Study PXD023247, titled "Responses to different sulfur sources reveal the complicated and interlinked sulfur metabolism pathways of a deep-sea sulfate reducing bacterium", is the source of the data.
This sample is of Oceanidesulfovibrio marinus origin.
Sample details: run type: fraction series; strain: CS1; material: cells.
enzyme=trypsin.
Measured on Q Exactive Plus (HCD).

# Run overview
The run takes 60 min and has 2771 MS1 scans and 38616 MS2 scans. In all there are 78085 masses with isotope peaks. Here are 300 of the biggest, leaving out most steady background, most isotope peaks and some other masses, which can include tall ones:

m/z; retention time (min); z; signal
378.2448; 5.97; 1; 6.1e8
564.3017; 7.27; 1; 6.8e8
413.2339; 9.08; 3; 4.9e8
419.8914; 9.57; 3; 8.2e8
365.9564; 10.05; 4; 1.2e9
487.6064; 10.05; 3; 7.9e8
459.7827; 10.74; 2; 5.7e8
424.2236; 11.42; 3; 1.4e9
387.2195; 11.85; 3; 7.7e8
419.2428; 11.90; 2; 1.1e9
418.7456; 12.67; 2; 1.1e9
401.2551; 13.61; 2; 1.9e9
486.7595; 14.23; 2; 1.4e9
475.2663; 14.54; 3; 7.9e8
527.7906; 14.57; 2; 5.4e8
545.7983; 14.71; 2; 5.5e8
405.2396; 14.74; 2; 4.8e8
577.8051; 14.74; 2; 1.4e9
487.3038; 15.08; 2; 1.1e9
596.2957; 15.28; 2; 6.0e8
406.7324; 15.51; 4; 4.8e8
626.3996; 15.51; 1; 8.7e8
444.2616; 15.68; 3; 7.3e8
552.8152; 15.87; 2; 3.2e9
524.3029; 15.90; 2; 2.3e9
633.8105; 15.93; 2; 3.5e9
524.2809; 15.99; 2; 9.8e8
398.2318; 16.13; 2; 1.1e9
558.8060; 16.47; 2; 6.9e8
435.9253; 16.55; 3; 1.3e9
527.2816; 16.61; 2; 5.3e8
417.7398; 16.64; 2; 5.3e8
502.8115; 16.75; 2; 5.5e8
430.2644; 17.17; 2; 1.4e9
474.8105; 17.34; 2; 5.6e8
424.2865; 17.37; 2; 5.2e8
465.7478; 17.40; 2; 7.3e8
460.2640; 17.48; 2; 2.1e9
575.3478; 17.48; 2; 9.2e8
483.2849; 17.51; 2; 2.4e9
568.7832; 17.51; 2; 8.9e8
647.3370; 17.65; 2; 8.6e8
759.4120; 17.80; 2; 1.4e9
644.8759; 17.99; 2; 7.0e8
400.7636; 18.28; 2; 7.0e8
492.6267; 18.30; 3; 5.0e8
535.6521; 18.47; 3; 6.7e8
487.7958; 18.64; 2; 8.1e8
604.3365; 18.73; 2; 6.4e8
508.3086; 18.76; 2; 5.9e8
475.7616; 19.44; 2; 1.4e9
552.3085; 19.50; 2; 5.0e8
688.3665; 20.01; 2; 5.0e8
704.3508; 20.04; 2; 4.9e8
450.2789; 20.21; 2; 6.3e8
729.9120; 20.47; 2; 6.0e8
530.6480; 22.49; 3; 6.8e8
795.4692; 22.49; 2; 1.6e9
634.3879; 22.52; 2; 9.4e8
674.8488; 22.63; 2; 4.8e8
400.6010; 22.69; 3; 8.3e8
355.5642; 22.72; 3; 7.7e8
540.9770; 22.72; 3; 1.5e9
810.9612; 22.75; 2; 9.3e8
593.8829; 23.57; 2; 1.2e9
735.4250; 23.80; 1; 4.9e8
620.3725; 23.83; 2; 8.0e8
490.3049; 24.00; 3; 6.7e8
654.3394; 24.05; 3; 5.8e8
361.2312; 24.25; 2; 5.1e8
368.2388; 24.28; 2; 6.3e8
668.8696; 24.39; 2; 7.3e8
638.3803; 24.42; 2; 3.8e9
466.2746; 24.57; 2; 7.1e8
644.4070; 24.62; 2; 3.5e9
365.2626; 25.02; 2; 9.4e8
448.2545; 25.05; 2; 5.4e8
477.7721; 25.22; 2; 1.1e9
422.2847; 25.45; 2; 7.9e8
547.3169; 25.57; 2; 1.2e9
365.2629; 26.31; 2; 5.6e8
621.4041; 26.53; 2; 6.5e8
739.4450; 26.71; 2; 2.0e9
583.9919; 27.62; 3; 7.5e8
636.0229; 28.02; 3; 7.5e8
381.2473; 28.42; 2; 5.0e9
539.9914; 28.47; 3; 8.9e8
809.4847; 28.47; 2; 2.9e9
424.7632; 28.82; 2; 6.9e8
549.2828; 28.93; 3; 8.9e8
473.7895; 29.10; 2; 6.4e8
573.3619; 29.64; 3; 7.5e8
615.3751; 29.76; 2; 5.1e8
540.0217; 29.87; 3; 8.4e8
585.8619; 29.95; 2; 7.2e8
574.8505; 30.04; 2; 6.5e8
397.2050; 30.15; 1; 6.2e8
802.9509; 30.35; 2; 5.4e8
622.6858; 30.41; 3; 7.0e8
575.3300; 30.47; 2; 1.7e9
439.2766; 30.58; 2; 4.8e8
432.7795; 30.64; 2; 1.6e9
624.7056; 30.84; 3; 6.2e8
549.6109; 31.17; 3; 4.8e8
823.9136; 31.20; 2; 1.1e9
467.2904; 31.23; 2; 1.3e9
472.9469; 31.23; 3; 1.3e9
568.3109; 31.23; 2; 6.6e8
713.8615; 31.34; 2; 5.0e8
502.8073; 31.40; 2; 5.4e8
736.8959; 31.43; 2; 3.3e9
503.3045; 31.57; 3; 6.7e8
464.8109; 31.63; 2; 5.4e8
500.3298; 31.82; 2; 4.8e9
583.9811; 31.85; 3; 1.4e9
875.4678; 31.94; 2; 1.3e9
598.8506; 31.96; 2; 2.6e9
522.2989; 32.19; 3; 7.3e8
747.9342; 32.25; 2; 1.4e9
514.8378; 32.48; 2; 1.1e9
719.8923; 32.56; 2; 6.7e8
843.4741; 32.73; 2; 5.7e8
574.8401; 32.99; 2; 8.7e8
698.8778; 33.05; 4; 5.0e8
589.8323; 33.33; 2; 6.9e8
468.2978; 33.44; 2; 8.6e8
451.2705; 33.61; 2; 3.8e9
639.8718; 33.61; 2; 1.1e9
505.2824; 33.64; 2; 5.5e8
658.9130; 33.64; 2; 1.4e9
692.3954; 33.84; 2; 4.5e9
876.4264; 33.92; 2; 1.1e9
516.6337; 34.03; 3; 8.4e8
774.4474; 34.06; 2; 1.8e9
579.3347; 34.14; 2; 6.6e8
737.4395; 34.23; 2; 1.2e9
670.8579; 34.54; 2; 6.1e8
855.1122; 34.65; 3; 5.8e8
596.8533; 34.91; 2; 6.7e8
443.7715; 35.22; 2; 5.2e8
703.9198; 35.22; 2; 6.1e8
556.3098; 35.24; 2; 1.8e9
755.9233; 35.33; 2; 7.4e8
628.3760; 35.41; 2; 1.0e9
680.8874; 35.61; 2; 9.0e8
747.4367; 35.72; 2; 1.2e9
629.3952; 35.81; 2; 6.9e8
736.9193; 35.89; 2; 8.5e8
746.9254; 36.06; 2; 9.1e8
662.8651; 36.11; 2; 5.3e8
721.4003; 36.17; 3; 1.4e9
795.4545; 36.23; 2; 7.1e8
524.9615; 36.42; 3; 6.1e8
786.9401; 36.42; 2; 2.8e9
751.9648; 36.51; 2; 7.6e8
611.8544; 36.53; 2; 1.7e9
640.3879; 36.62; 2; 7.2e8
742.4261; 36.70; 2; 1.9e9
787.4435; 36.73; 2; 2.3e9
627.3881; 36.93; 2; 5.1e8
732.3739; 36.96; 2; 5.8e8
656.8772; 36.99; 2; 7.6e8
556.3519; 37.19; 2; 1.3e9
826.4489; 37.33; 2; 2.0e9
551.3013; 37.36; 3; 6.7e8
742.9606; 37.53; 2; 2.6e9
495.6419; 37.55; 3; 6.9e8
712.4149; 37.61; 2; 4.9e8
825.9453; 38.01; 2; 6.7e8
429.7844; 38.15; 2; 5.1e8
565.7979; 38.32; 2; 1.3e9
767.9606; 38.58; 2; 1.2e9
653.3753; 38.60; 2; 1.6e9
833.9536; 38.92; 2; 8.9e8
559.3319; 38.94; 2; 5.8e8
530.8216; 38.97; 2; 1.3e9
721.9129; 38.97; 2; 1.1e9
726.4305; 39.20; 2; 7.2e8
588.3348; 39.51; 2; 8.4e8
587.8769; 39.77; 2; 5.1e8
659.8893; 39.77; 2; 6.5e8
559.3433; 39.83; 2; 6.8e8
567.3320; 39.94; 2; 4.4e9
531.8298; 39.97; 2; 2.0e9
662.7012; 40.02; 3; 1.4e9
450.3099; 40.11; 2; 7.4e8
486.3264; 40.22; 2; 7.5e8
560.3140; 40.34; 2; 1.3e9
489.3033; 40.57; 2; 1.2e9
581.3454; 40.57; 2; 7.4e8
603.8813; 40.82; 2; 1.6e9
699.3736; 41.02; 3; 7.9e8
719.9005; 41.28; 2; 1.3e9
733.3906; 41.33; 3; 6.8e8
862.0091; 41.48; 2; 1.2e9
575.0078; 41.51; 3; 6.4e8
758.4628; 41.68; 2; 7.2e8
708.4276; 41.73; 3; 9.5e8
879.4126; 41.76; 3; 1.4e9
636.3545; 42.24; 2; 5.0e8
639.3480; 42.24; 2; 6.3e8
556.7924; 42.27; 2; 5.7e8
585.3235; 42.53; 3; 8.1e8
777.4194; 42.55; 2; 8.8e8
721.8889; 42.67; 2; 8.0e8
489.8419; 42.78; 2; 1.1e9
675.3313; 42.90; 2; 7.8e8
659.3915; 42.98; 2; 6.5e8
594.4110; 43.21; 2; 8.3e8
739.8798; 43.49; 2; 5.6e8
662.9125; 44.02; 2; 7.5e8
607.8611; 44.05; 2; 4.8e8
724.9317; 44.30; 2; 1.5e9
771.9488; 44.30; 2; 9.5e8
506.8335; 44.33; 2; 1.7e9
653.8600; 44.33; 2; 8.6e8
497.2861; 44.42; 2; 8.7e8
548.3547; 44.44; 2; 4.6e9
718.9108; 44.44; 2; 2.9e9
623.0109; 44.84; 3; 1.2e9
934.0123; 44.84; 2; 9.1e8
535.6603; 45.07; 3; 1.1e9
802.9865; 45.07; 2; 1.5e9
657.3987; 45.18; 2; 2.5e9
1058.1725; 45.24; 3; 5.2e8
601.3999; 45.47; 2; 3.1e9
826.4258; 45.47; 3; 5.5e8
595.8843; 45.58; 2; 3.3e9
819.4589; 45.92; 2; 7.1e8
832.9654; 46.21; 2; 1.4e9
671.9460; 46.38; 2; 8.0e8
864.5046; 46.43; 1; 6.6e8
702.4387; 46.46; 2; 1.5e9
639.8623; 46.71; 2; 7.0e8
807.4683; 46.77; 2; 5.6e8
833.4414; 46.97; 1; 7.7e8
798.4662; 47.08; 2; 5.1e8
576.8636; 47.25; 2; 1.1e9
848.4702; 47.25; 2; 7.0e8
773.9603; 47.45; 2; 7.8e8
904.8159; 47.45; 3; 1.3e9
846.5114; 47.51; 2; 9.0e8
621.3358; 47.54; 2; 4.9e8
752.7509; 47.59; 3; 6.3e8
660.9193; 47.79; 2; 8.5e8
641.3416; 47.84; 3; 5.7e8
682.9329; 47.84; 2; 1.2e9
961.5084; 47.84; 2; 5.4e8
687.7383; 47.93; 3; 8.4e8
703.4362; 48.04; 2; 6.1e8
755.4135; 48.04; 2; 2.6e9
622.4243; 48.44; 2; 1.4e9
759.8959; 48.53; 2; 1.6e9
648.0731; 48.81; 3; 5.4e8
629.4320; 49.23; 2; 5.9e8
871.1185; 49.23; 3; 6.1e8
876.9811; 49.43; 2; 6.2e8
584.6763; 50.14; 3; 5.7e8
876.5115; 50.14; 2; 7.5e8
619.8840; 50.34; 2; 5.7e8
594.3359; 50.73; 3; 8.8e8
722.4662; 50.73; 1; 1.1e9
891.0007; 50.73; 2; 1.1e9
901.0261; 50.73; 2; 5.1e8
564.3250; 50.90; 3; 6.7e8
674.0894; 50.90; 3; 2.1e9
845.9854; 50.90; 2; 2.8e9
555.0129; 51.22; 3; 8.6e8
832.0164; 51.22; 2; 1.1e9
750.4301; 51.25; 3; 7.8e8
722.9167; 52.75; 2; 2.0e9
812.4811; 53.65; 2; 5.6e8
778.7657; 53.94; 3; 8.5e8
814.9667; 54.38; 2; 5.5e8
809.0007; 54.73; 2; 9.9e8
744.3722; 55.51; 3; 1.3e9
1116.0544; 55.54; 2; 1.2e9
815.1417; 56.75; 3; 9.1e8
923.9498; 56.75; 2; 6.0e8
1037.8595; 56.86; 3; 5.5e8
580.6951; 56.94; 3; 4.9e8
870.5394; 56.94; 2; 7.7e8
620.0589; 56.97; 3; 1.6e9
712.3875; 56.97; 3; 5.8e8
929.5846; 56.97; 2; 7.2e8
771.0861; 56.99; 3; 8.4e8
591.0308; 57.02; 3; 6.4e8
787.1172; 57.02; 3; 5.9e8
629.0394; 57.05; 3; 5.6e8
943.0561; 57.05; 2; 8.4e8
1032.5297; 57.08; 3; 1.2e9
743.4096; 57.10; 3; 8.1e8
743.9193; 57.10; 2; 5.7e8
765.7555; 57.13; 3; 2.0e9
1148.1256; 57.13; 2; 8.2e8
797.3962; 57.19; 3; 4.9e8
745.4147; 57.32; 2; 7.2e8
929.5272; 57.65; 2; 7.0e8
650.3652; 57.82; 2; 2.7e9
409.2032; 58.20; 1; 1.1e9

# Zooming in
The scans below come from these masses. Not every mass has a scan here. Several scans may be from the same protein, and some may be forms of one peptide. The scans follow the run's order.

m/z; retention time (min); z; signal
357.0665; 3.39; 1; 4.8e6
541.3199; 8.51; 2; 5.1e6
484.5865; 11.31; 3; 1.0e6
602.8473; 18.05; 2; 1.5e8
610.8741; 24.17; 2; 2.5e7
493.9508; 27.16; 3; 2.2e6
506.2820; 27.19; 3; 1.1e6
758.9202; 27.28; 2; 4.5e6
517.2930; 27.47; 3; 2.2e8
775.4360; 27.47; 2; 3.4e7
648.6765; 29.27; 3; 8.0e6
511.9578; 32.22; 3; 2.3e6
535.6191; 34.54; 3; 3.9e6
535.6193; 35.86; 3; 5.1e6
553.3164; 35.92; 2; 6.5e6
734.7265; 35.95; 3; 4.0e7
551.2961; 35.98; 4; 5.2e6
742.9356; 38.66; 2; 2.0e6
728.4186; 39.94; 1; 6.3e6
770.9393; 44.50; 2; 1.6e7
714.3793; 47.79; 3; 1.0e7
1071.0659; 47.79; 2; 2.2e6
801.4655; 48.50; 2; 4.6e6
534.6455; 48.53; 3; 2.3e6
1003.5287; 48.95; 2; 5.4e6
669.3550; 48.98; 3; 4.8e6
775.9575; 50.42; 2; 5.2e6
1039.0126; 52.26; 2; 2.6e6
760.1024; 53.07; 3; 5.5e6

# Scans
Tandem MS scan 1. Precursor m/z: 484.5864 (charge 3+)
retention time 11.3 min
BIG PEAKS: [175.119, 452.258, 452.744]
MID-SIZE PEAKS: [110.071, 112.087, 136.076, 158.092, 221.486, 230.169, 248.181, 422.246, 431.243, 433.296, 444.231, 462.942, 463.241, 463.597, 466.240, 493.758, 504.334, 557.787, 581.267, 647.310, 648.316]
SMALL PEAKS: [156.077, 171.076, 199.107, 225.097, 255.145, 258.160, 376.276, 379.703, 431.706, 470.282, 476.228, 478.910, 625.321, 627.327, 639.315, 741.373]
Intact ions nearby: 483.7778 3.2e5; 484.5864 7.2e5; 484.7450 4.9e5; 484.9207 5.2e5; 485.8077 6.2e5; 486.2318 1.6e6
Candidate peptides:
1. [+229.1629]-ERENLDQYR [0.99]
What each peak is:
m/z 112.09: imm. R-NH3
m/z 136.08: imm. Y
m/z 158.09: y1-NH3
m/z 175.12: y1
m/z 230.17: whole tag
m/z 258.16: b2++
m/z 379.70: b4++
m/z 466.24: y3
m/z 478.91: precursor-NH3+++
m/z 493.76: b6++
m/z 557.79: b7++
m/z 581.27: y4
m/z 627.33: b3-NH3
m/z 639.32: b8++
m/z 741.37: b4-NH3

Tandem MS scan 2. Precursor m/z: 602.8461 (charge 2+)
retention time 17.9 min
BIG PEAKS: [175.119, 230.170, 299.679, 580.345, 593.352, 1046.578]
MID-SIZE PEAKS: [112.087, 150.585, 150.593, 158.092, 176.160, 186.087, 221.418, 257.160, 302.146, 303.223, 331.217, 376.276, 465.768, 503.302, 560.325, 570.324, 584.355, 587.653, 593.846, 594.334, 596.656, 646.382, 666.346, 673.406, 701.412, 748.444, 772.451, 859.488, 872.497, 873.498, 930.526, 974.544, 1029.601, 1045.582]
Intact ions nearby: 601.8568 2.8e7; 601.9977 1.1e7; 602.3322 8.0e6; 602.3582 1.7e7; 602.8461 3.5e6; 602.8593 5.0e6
Candidate peptides:
1. [+229.1629]-NNTITISGR [0.90]
What each peak is:
m/z 112.09: imm. R-NH3
m/z 158.09: y1-NH3
m/z 175.12: y1
m/z 230.17: whole tag
m/z 302.15: y3-NH3
m/z 593.85: precursor-H2O++
m/z 594.33: precursor-NH3++
m/z 646.38: y6

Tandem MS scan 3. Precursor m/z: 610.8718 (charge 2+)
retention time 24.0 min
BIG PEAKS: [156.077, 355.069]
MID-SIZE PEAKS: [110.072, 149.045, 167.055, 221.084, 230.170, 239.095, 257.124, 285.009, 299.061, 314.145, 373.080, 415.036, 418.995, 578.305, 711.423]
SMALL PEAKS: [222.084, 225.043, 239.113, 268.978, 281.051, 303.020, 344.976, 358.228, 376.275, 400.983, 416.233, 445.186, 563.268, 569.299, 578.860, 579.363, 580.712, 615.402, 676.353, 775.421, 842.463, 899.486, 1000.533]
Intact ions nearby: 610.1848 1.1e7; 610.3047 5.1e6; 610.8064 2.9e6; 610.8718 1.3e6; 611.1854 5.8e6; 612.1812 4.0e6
Candidate peptides:
1. [+229.1629]-QFTPAAK[+229.1629] [0.90]
What each peak is:
m/z 230.17: whole tag
m/z 358.23: b1
m/z 376.28: y1
m/z 615.40: y4

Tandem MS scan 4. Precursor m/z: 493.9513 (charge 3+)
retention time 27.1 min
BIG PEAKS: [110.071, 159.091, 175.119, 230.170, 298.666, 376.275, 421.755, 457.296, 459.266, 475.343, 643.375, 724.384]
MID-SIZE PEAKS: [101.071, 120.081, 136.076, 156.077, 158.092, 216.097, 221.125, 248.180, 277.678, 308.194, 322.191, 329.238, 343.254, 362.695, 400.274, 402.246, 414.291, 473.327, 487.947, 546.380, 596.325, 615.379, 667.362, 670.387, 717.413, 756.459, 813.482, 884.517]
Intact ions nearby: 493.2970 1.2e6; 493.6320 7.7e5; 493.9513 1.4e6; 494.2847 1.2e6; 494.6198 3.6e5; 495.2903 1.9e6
Candidate peptides:
1. [+229.1629]-VQWIGAHGGAVR [0.99]
What each peak is:
m/z 101.07: imm. Q
m/z 110.07: imm. H
m/z 158.09: y1-NH3
m/z 159.09: imm. W
m/z 175.12: y1
m/z 230.17: whole tag
m/z 298.67: y6++
m/z 329.24: b1
m/z 362.70: y8++
m/z 402.25: y4
m/z 457.30: b2
m/z 459.27: y5
m/z 487.95: precursor-H2O+++
m/z 596.33: y6
m/z 615.38: a3
m/z 643.38: b3
m/z 667.36: y7
m/z 724.38: y8
m/z 756.46: b4
m/z 813.48: b5
m/z 884.52: b6

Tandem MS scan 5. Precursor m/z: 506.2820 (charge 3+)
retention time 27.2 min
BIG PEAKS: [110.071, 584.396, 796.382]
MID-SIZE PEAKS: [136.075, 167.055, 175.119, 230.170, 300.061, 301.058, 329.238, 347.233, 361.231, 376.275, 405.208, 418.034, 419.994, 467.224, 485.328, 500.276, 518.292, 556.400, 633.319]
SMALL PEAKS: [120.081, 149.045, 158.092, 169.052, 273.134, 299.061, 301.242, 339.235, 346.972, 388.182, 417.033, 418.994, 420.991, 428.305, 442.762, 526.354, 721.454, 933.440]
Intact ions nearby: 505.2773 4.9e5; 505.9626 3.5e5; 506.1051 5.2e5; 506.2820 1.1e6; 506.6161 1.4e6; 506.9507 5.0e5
Candidate peptides:
1. [+229.1629]-VVGVHYDITER [0.99]
What each peak is:
m/z 110.07: imm. H
m/z 136.08: imm. Y
m/z 158.09: y1-NH3
m/z 175.12: y1
m/z 230.17: whole tag
m/z 301.24: a1
m/z 329.24: b1
m/z 361.23: b5++
m/z 388.18: y3-NH3
m/z 405.21: y3
m/z 428.31: b2
m/z 442.76: b6++
m/z 467.22: y7++
m/z 485.33: b3
m/z 500.28: b7++
m/z 518.29: y4
m/z 556.40: a4
m/z 584.40: b4
m/z 633.32: y5
m/z 721.45: b5
m/z 796.38: y6
m/z 933.44: y7

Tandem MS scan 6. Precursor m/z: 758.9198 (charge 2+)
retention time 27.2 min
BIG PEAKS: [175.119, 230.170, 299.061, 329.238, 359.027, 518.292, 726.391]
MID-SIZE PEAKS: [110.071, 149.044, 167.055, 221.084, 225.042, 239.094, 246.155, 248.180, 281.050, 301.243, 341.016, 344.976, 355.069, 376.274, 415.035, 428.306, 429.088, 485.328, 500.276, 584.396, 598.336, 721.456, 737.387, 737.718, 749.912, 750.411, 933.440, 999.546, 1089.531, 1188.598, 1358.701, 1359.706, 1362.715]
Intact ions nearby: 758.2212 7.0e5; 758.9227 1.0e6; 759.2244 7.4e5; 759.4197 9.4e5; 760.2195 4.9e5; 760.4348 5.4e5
Same neutral mass as scan 5, in a different charge state and at about the same time. Recurring here: scan 5's b2, b3, b4, b5, b7++, y1, y4 and y7.
Candidate peptides:
1. [+229.1629]-VVGVHYDITER [0.99]
What each peak is:
m/z 110.07: imm. H
m/z 175.12: y1
m/z 230.17: whole tag
m/z 301.24: a1
m/z 329.24: b1
m/z 428.31: b2
m/z 485.33: b3
m/z 500.28: b7++
m/z 518.29: y4
m/z 584.40: b4
m/z 598.34: b9-H2O++
m/z 721.46: b5
m/z 749.91: precursor-H2O++
m/z 750.41: precursor-NH3++
m/z 933.44: y7
m/z 999.55: b7
m/z 1089.53: y9
m/z 1188.60: y10

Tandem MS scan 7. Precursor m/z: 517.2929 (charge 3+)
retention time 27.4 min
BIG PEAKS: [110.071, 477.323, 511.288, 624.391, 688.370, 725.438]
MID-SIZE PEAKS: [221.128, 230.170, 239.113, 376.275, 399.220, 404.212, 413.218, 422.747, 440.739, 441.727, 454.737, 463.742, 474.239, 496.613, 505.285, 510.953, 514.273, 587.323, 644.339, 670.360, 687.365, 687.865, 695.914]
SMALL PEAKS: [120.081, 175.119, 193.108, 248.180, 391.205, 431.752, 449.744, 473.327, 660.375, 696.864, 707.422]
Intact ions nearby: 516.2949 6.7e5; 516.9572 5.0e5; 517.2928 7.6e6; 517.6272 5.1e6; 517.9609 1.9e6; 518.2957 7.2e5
Candidate peptides:
1. [+229.1629]-EDITHTFTK[+229.1629] [0.99]
What each peak is:
m/z 110.07: imm. H
m/z 120.08: imm. F
m/z 230.17: whole tag
m/z 239.11: internal-TH
m/z 376.28: y1
m/z 404.21: b5-H2O++
m/z 413.22: b5++
m/z 422.75: y5-H2O++
m/z 431.75: y5++
m/z 454.74: b6-H2O++
m/z 463.74: b6++
m/z 474.24: b2
m/z 477.32: y2
m/z 511.29: precursor-H2O+++
m/z 587.32: b3
m/z 624.39: y3
m/z 660.38: a4
m/z 670.36: b4-H2O
m/z 688.37: b4
m/z 707.42: y4-H2O
m/z 725.44: y4

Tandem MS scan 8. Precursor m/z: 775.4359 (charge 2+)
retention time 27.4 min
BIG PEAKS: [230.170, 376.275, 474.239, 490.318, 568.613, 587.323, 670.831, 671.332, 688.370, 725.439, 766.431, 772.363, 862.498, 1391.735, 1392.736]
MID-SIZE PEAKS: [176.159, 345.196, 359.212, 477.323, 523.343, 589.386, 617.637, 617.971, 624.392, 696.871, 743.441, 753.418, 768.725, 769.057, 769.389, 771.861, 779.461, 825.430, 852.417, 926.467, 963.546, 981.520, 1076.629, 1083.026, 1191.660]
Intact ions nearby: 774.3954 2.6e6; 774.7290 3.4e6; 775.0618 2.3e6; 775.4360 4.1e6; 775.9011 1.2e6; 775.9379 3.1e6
Same neutral mass as scan 7, at another charge and at about the same time. Shared peaks include scan 7's b2, b3, b4, y1, y2, y3 and y4.
Candidate peptides:
1. [+229.1629]-EDITHTFTK[+229.1629] [0.99]
What each peak is:
m/z 230.17: whole tag
m/z 359.21: b1
m/z 376.28: y1
m/z 474.24: b2
m/z 477.32: y2
m/z 587.32: b3
m/z 624.39: y3
m/z 688.37: b4
m/z 725.44: y4
m/z 766.43: precursor-H2O++
m/z 825.43: b5
m/z 862.50: y5
m/z 963.55: y6
m/z 1076.63: y7
m/z 1191.66: y8

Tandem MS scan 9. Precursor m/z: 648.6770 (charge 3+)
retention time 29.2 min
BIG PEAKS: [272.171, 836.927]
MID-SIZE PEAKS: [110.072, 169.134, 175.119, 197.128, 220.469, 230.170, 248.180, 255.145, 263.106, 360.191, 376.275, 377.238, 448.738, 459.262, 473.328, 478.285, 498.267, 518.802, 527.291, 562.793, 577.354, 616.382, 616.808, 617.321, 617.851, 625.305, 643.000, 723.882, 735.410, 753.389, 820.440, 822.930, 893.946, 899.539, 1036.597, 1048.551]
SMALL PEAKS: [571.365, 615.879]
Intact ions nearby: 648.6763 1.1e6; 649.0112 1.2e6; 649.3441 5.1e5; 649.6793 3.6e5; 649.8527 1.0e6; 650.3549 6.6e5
Candidate peptides:
1. [+229.1629]-FTVQDLDNQRPEPR [0.99]
What each peak is:
m/z 175.12: y1
m/z 230.17: whole tag
m/z 255.15: y2-NH3
m/z 272.17: y2
m/z 377.24: b1
m/z 448.74: y7++
m/z 478.29: b2
m/z 498.27: y4
m/z 562.79: y9++
m/z 577.35: b3
m/z 643.00: precursor-NH3+++
m/z 723.88: b10++
m/z 820.44: b5
m/z 836.93: b12++
m/z 1048.55: b7

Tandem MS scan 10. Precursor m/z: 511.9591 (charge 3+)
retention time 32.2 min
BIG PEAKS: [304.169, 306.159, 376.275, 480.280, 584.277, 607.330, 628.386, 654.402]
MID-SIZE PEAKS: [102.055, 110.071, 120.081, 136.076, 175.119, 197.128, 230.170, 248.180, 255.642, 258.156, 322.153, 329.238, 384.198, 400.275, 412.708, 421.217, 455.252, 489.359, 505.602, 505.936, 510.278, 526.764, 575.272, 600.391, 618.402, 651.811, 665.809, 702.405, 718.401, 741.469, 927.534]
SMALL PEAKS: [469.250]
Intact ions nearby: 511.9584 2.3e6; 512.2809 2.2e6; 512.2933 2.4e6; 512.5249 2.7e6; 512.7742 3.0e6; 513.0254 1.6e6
Candidate peptides:
1. [+229.1629]-VALDLADPPTHR [0.99]
What each peak is:
m/z 110.07: imm. H
m/z 175.12: y1
m/z 230.17: whole tag
m/z 255.64: y4++
m/z 304.17: y5++
m/z 329.24: b1
m/z 400.28: b2
m/z 510.28: y4
m/z 600.39: a4
m/z 607.33: y5
m/z 628.39: b4
m/z 741.47: b5
m/z 927.53: b7

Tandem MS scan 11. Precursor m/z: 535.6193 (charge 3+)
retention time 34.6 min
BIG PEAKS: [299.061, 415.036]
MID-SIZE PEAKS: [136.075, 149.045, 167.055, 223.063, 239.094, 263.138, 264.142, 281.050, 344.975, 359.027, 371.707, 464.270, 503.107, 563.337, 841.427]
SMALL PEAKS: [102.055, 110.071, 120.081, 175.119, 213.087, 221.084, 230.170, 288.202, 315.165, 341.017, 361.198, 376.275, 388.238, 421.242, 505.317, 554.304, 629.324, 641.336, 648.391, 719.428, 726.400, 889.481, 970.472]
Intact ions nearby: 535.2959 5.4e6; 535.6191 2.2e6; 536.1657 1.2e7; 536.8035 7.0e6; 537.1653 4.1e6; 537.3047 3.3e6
Candidate peptides:
1. [+229.1629]-SAFLANMSHELR [0.75]
2. [+229.1629]-SAFLANMSHEIR [0.15]
What each peak is (top candidate):
m/z 102.06: imm. E
m/z 110.07: imm. H
m/z 120.08: imm. F
m/z 175.12: y1
m/z 230.17: whole tag
m/z 288.20: y2
m/z 388.24: b2
m/z 554.30: y4
m/z 641.34: y5
m/z 648.39: b4
m/z 719.43: b5

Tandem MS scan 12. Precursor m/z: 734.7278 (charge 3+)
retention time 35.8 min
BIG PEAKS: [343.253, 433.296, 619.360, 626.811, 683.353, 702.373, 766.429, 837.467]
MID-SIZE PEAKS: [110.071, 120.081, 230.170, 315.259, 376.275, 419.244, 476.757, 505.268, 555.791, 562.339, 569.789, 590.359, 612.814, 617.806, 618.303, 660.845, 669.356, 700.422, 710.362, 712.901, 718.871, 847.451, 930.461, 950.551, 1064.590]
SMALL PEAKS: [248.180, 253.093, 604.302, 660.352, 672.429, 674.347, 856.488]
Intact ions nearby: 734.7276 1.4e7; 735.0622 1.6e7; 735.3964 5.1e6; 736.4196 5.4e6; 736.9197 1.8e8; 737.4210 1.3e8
Candidate peptides:
1. [+229.1629]-LPPYHDGENIAFGEGK[+229.1629] [0.99]
What each peak is:
m/z 110.07: imm. H
m/z 120.08: imm. F
m/z 230.17: whole tag
m/z 253.09: internal-HD
m/z 315.26: a1
m/z 343.25: b1
m/z 376.28: y1
m/z 419.24: b5++
m/z 433.30: y2
m/z 476.76: b6++
m/z 505.27: b7++
m/z 562.34: y3
m/z 569.79: b8++
m/z 617.81: b9-H2O++
m/z 618.30: b9-NH3++
m/z 619.36: y4
m/z 626.81: b9++
m/z 672.43: a4
m/z 674.35: b10-H2O++
m/z 683.35: b10++
m/z 700.42: b4
m/z 710.36: b11-NH3++
m/z 718.87: b11++
m/z 766.43: y5
m/z 930.46: y15++
m/z 950.55: y7
m/z 1064.59: y8

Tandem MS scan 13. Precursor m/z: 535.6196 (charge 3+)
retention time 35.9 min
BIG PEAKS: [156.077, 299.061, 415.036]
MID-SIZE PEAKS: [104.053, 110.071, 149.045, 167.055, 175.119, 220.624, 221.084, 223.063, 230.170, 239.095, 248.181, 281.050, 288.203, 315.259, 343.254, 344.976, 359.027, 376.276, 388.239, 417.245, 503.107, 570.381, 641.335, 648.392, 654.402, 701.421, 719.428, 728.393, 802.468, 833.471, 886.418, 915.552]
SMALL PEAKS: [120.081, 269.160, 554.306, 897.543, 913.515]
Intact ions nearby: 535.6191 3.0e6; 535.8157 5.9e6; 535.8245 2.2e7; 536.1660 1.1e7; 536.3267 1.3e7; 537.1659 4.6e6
Candidate peptides:
1. [+229.1629]-SAFLANMSHELR [0.80]
2. [+229.1629]-SAFLANMSHEIR [0.15]
What each peak is (top candidate):
m/z 104.05: imm. M
m/z 110.07: imm. H
m/z 120.08: imm. F
m/z 175.12: y1
m/z 230.17: whole tag
m/z 288.20: y2
m/z 388.24: b2
m/z 417.25: y3
m/z 554.31: y4
m/z 641.34: y5
m/z 648.39: b4
m/z 701.42: b5-H2O
m/z 719.43: b5
m/z 833.47: b6
m/z 886.42: y7

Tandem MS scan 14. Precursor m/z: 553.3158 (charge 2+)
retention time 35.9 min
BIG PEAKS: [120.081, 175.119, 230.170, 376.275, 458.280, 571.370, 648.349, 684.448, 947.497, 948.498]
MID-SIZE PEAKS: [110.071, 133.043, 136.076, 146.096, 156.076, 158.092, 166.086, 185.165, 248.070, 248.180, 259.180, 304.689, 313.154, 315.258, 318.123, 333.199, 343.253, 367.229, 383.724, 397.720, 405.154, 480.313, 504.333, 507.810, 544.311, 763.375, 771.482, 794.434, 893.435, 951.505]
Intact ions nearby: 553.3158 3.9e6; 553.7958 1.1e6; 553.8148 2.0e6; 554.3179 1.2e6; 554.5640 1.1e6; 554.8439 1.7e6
Candidate peptides:
1. [+229.1629]-LDLISC[+57.0215]R [0.99]
What each peak is:
m/z 133.04: imm. C(cam)
m/z 158.09: y1-NH3
m/z 175.12: y1
m/z 230.17: whole tag
m/z 248.07: internal-SC[+57.0215]
m/z 315.26: a1
m/z 318.12: y2-NH3
m/z 343.25: b1
m/z 405.15: y3-NH3
m/z 458.28: b2
m/z 544.31: precursor-H2O++
m/z 571.37: b3
m/z 648.35: y5
m/z 684.45: b4
m/z 763.38: y6
m/z 771.48: b5

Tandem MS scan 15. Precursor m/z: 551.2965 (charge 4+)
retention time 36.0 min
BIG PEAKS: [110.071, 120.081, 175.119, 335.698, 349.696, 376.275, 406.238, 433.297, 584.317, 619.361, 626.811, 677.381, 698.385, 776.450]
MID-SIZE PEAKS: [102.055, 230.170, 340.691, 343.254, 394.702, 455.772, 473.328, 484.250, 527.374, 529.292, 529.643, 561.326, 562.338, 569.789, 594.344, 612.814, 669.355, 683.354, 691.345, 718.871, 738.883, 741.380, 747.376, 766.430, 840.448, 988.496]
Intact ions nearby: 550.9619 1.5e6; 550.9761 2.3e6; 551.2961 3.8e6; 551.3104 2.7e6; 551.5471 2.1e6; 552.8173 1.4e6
Same neutral mass as scan 12, in a different charge state and at about the same time. Recurring here: scan 12's b9++, b10++, b11++, y1, y2, y3, y4 and y5.
Candidate peptides:
1. [+229.1629]-LPPYHDGENIAFGEGK[+229.1629] [0.99]
What each peak is:
m/z 102.06: imm. E
m/z 110.07: imm. H
m/z 120.08: imm. F
m/z 230.17: whole tag
m/z 343.25: b1
m/z 376.28: y1
m/z 433.30: y2
m/z 562.34: y3
m/z 569.79: b8++
m/z 619.36: y4
m/z 626.81: b9++
m/z 683.35: b10++
m/z 718.87: b11++
m/z 766.43: y5

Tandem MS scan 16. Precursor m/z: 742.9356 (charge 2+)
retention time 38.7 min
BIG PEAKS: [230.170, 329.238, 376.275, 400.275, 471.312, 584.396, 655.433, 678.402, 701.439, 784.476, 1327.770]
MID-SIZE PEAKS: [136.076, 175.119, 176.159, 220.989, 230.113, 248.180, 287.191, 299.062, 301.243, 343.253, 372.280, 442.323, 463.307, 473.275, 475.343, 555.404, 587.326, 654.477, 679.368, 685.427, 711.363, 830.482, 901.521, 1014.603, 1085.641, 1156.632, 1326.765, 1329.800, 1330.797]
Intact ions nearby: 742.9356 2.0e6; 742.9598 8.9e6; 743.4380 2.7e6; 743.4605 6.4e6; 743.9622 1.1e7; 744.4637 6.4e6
Candidate peptides:
1. [+229.1629]-VLLVEDNAINR [0.99]
What each peak is:
m/z 175.12: y1
m/z 230.17: whole tag
m/z 301.24: a1
m/z 329.24: b1
m/z 442.32: b2
m/z 555.40: b3
m/z 587.33: y5
m/z 654.48: b4
m/z 1156.63: y10
Likely co-fragmented peptide: [+229.1629]-GLALAEPEVK[+229.1629]/2 at m/z 742.96, with y1 376.28, b2 400.28, b3 471.31, y2 475.34, b4 584.40, b5 655.43, y4 701.44, b6 784.48, y5 830.48, y6 901.52, y7 1014.60, y8 1085.64

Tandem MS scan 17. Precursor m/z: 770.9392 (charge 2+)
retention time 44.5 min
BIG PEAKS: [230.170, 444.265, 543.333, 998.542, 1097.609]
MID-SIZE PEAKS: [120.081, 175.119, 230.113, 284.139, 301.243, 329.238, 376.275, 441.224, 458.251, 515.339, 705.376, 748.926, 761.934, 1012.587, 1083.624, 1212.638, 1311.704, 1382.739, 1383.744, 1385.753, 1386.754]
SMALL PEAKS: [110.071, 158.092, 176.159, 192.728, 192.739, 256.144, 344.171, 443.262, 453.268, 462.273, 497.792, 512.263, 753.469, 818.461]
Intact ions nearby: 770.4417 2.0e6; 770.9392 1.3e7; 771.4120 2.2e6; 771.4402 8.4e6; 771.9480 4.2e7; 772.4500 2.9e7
Candidate peptides:
1. [+229.1629]-VDVPLTSAAPWR [0.99]
What each peak is:
m/z 158.09: y1-NH3
m/z 175.12: y1
m/z 230.11: internal-SAA
m/z 230.17: whole tag
m/z 256.14: internal-PW-CO
m/z 284.14: internal-PW
m/z 301.24: a1
m/z 329.24: b1
m/z 344.17: y2-NH3
m/z 441.22: y3-NH3
m/z 444.27: b2
m/z 458.25: y3
m/z 512.26: y4-NH3
m/z 515.34: a3
m/z 543.33: b3
m/z 753.47: b5
m/z 761.93: precursor-H2O++
m/z 998.54: y9
m/z 1012.59: b8
m/z 1083.62: b9
m/z 1097.61: y10
m/z 1212.64: y11

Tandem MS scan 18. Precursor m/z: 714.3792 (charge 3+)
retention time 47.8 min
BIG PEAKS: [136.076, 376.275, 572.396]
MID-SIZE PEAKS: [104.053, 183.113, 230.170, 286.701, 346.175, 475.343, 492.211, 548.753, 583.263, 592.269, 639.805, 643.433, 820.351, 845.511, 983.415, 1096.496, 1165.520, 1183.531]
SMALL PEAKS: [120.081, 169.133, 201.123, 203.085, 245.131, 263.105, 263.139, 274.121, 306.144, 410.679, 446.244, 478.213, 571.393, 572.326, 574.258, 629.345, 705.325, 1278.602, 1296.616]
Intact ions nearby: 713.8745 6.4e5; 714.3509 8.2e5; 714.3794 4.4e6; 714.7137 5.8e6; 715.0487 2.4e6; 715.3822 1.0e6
Candidate peptides:
1. [+229.1629]-SESGDDYLSLMAAPVK[+229.1629] [0.99]
What each peak is:
m/z 104.05: imm. M
m/z 136.08: imm. Y
m/z 183.11: internal-LS-H2O
m/z 201.12: internal-LS
m/z 203.09: internal-MA
m/z 230.17: whole tag
m/z 245.13: internal-LM
m/z 274.12: internal-MAA
m/z 286.70: y3++
m/z 376.28: y1
m/z 446.24: b2
m/z 475.34: y2
m/z 572.40: y3
m/z 643.43: y4
m/z 705.33: b5
m/z 820.35: b6
m/z 845.51: y6
m/z 983.42: b7
m/z 1096.50: b8
m/z 1165.52: b9-H2O
m/z 1183.53: b9
m/z 1278.60: b10-H2O
m/z 1296.62: b10

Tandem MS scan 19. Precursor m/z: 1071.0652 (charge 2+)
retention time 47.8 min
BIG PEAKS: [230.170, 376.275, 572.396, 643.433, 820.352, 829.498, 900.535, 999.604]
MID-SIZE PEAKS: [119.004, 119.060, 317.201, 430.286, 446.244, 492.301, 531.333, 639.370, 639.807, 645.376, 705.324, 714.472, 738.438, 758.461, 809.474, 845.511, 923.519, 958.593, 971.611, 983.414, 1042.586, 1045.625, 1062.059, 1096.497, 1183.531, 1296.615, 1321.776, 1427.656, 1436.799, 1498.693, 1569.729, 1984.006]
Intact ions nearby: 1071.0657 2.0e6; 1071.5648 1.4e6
Same neutral mass as scan 18, at another charge and at about the same time. Recurring here: that scan's b7, b8, b9, b10, y1, y3, y4 and y6.
Candidate peptides:
1. [+229.1629]-SESGDDYLSLMAAPVK[+229.1629] [0.99]
What each peak is:
m/z 230.17: whole tag
m/z 317.20: b1
m/z 376.28: y1
m/z 446.24: b2
m/z 572.40: y3
m/z 643.43: y4
m/z 705.32: b5
m/z 714.47: y5
m/z 820.35: b6
m/z 845.51: y6
m/z 958.59: y7
m/z 983.41: b7
m/z 1045.63: y8
m/z 1062.06: precursor-H2O++
m/z 1096.50: b8
m/z 1183.53: b9
m/z 1296.62: b10
m/z 1321.78: y10
m/z 1427.66: b11
m/z 1436.80: y11
m/z 1498.69: b12
m/z 1569.73: b13

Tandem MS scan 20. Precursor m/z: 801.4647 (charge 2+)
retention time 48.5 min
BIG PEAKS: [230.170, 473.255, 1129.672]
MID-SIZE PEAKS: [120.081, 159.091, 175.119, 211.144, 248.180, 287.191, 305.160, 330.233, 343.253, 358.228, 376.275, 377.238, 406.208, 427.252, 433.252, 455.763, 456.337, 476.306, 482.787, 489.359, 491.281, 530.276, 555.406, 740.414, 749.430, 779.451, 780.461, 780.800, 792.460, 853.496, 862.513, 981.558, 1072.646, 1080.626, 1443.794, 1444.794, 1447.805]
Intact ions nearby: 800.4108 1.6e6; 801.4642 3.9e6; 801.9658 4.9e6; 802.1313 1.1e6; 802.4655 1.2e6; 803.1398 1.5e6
Candidate peptides:
1. [+229.1629]-GADGPILGAVVTFR [0.99]
What each peak is:
m/z 120.08: imm. F
m/z 175.12: y1
m/z 211.14: internal-PI
m/z 230.17: whole tag
m/z 287.19: b1
m/z 305.16: y2-NH3
m/z 330.23: a2
m/z 358.23: b2
m/z 406.21: y3-NH3
m/z 473.26: b3
m/z 530.28: b4
m/z 740.41: b6
m/z 749.43: y7
m/z 792.46: precursor-H2O++
m/z 853.50: b7
m/z 862.51: y8
m/z 981.56: b9
m/z 1072.65: y10
m/z 1080.63: b10
m/z 1129.67: y11

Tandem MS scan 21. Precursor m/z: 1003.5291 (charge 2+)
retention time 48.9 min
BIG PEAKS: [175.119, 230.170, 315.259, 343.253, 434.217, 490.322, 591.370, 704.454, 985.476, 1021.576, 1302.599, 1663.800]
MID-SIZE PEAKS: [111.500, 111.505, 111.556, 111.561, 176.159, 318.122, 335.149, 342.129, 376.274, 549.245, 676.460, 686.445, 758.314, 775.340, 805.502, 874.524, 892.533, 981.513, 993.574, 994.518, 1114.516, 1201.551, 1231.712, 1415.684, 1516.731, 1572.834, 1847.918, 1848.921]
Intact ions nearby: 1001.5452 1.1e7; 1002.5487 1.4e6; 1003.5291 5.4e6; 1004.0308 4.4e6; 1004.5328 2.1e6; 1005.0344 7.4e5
Candidate peptides:
1. [+229.1629]-IFTITSEPLPEDVC[+57.0215]R [0.99]
What each peak is:
m/z 175.12: y1
m/z 230.17: whole tag
m/z 315.26: a1
m/z 318.12: y2-NH3
m/z 335.15: y2
m/z 342.13: internal-PED
m/z 343.25: b1
m/z 434.22: y3
m/z 490.32: b2
m/z 549.25: y4
m/z 591.37: b3
m/z 676.46: a4
m/z 686.45: b4-H2O
m/z 704.45: b4
m/z 758.31: y6-NH3
m/z 775.34: y6
m/z 805.50: b5
m/z 874.52: b6-H2O
m/z 892.53: b6
m/z 985.48: y8
m/z 993.57: a7
m/z 994.52: precursor-H2O++
m/z 1021.58: b7
m/z 1114.52: y9
m/z 1201.55: y10
m/z 1231.71: b9
m/z 1302.60: y11
m/z 1415.68: y12
m/z 1516.73: y13
m/z 1572.83: b12
m/z 1663.80: y14

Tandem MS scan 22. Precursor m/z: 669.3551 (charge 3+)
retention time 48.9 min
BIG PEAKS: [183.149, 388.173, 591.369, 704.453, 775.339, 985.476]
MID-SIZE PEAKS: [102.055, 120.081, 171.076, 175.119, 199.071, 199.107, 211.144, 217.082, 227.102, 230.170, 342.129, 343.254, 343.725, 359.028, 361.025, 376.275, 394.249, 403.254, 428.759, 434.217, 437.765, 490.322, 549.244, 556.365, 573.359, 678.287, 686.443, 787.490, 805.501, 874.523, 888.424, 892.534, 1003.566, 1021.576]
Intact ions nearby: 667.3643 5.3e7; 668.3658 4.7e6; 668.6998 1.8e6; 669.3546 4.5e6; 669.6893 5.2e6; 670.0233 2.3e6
The same neutral mass as scan 21, in a different charge state and at about the same time. Shared peaks include that scan's b5, b6, b7, y1, y3, y4, y6 and y8.
Candidate peptides:
1. [+229.1629]-IFTITSEPLPEDVC[+57.0215]R [0.99]
What each peak is:
m/z 102.06: imm. E
m/z 120.08: imm. F
m/z 175.12: y1
m/z 183.15: internal-PL-CO
m/z 199.07: internal-SE-H2O
m/z 199.11: internal-EP-CO
m/z 211.14: internal-PL
m/z 217.08: internal-SE
m/z 227.10: internal-EP
m/z 230.17: whole tag
m/z 342.13: internal-PED
m/z 343.25: b1
m/z 388.17: y6++
m/z 434.22: y3
m/z 490.32: b2
m/z 549.24: y4
m/z 573.36: b3-H2O
m/z 591.37: b3
m/z 678.29: y5
m/z 686.44: b4-H2O
m/z 704.45: b4
m/z 775.34: y6
m/z 787.49: b5-H2O
m/z 805.50: b5
m/z 874.52: b6-H2O
m/z 888.42: y7
m/z 892.53: b6
m/z 985.48: y8
m/z 1003.57: b7-H2O
m/z 1021.58: b7

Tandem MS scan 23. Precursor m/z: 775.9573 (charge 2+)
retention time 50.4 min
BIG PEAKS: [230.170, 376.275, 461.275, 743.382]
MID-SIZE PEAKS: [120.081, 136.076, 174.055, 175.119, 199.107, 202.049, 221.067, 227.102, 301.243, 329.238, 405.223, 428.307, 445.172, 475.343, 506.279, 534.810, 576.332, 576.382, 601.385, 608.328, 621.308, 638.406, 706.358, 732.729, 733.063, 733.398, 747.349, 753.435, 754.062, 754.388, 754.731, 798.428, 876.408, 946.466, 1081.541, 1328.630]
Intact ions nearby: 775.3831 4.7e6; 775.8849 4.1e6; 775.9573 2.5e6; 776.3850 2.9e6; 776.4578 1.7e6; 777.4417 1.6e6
Candidate peptides:
1. [+229.1629]-VVGLMMDVTK[+229.1629] [0.85]
What each peak is:
m/z 230.17: whole tag
m/z 301.24: a1
m/z 329.24: b1
m/z 376.28: y1
m/z 428.31: b2
m/z 576.38: y3

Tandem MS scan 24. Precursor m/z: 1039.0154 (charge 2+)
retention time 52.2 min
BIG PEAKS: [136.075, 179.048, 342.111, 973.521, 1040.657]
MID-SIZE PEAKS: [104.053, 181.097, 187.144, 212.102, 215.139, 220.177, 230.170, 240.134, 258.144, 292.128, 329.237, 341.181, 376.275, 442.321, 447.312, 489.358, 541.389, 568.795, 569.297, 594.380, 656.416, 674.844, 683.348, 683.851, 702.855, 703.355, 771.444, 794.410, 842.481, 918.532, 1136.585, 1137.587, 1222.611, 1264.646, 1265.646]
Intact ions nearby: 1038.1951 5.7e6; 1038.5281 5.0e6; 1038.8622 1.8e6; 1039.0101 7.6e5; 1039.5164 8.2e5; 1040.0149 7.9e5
Candidate peptides:
1. [+229.1629]-VIVDDAMYQTGVTIYC[+57.0215] [0.99]
What each peak is:
m/z 104.05: imm. M
m/z 136.08: imm. Y
m/z 179.05: y1
m/z 187.14: internal-TI-CO
m/z 215.14: internal-TI
m/z 230.17: whole tag
m/z 240.13: internal-TGV-H2O
m/z 258.14: internal-TGV
m/z 292.13: internal-YQ
m/z 329.24: b1
m/z 342.11: y2
m/z 442.32: b2
m/z 541.39: b3
m/z 656.42: b4
m/z 771.44: b5
m/z 842.48: b6
m/z 973.52: b7
m/z 1136.59: b8
m/z 1137.59: b8 M+1
m/z 1264.65: b9
m/z 1265.65: b9 M+1

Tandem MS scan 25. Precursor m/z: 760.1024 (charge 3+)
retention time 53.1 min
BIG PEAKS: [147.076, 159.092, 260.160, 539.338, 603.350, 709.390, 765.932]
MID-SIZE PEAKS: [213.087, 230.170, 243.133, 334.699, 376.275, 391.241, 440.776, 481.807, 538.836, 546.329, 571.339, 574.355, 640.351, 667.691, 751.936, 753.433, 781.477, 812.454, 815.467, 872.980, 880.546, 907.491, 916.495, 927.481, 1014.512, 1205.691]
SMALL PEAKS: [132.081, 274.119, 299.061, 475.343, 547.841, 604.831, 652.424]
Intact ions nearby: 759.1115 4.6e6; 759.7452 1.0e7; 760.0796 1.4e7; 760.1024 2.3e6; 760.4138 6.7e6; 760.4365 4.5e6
Candidate peptides:
1. [+229.1629]-NVQPLVLTAVSDC[+57.0215]IYK[+229.1629] [0.99]
What each peak is:
m/z 230.17: whole tag
m/z 376.28: y1
m/z 539.34: y2
m/z 571.34: b3
m/z 652.42: y3
m/z 781.48: b5
m/z 812.45: y4
m/z 880.55: b6
m/z 927.48: y5
m/z 1014.51: y6

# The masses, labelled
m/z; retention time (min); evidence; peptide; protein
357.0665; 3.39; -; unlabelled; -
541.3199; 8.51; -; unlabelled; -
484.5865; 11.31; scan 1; [+229.1629]-ERENLDQYR; histidine kinase (A0ABX6NG36)
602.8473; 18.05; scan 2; [+229.1629]-NNTITISGR; Aryl sulfotransferase (A0ABX6NJB9)
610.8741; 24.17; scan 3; [+229.1629]-QFTPAAK[+229.1629]; histidine kinase (A0ABX6NG36)
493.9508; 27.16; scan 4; [+229.1629]-VQWIGAHGGAVR; LamG domain-containing protein (A0ABX6NKG2)
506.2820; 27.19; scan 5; [+229.1629]-VVGVHYDITER; Sensory/regulatory protein RpfC (A0A6P1ZDP1)
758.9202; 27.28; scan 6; [+229.1629]-VVGVHYDITER; Sensory/regulatory protein RpfC (A0A6P1ZDP1)
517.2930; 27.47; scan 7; [+229.1629]-EDITHTFTK[+229.1629]; Aryl sulfotransferase (A0ABX6NJB9)
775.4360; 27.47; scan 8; [+229.1629]-EDITHTFTK[+229.1629]; Aryl sulfotransferase (A0ABX6NJB9)
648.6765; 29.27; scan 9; [+229.1629]-FTVQDLDNQRPEPR; Sensory/regulatory protein RpfC (A0A6P1ZDP1)
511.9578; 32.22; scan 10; [+229.1629]-VALDLADPPTHR; LamG domain-containing protein (A0ABX6NKG2)
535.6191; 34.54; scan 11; [+229.1629]-SAFLANMSHELR (I or L uncertain); histidine kinase (A0ABX6NG36)
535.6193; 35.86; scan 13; [+229.1629]-SAFLANMSHELR (I or L uncertain); histidine kinase (A0ABX6NG36)
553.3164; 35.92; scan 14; [+229.1629]-LDLISC[+57.0215]R; histidine kinase (A0ABX6NG36)
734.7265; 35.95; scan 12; [+229.1629]-LPPYHDGENIAFGEGK[+229.1629]; Aryl sulfotransferase (A0ABX6NJB9)
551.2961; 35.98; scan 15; [+229.1629]-LPPYHDGENIAFGEGK[+229.1629]; Aryl sulfotransferase (A0ABX6NJB9)
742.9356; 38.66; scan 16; [+229.1629]-VLLVEDNAINR; a variant or close relative of histidine kinase (A0ABX6NG36)
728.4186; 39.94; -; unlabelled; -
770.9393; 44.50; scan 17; [+229.1629]-VDVPLTSAAPWR; histidine kinase (A0ABX6NG36)
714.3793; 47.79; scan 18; [+229.1629]-SESGDDYLSLMAAPVK[+229.1629]; histidine kinase (A0ABX6NG36)
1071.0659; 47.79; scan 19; [+229.1629]-SESGDDYLSLMAAPVK[+229.1629]; histidine kinase (A0ABX6NG36)
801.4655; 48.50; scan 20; [+229.1629]-GADGPILGAVVTFR; Sensory/regulatory protein RpfC (A0A6P1ZDP1)
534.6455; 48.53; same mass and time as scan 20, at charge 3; [+229.1629]-GADGPILGAVVTFR; Sensory/regulatory protein RpfC (A0A6P1ZDP1)
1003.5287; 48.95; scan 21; [+229.1629]-IFTITSEPLPEDVC[+57.0215]R; Aryl sulfotransferase (A0ABX6NJB9)
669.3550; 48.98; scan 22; [+229.1629]-IFTITSEPLPEDVC[+57.0215]R; Aryl sulfotransferase (A0ABX6NJB9)
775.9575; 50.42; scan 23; [+229.1629]-VVGLMMDVTK[+229.1629]; histidine kinase (A0ABX6NG36)
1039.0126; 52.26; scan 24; [+229.1629]-VIVDDAMYQTGVTIYC[+57.0215]; Aryl sulfotransferase (A0ABX6NJB9)
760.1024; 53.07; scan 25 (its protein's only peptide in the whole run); [+229.1629]-NVQPLVLTAVSDC[+57.0215]IYK[+229.1629]; Uncharacterized protein (A0ABX6NL89) (rests on one peptide)

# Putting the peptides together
- Scans 1, 3, 11, 13, 14, 16, 17, 18, 19 and 23: 8 peptides of histidine kinase (E8L03_08725, A0ABX6NG36) or of its close relatives.
- Scans 2, 7, 8, 12, 15, 21, 22 and 24: 5 peptides of Aryl sulfotransferase (E8L03_13135, A0ABX6NJB9). These scans cover residues 76-84, 114-128, 294-302, 490-505 and 611-626 of its 626 residues.
- Scans 4 and 10: 2 peptides of LamG domain-containing protein (E8L03_20020, A0ABX6NKG2). These scans cover residues 347-358 and 657-668 of its 820 residues.
- Scans 5, 6, 9 and 20: 3 peptides of Sensory/regulatory protein RpfC (DQK91_15265, A0A6P1ZDP1). These scans cover residues 499-512, 973-986 and 1109-1119 of its 1897 residues.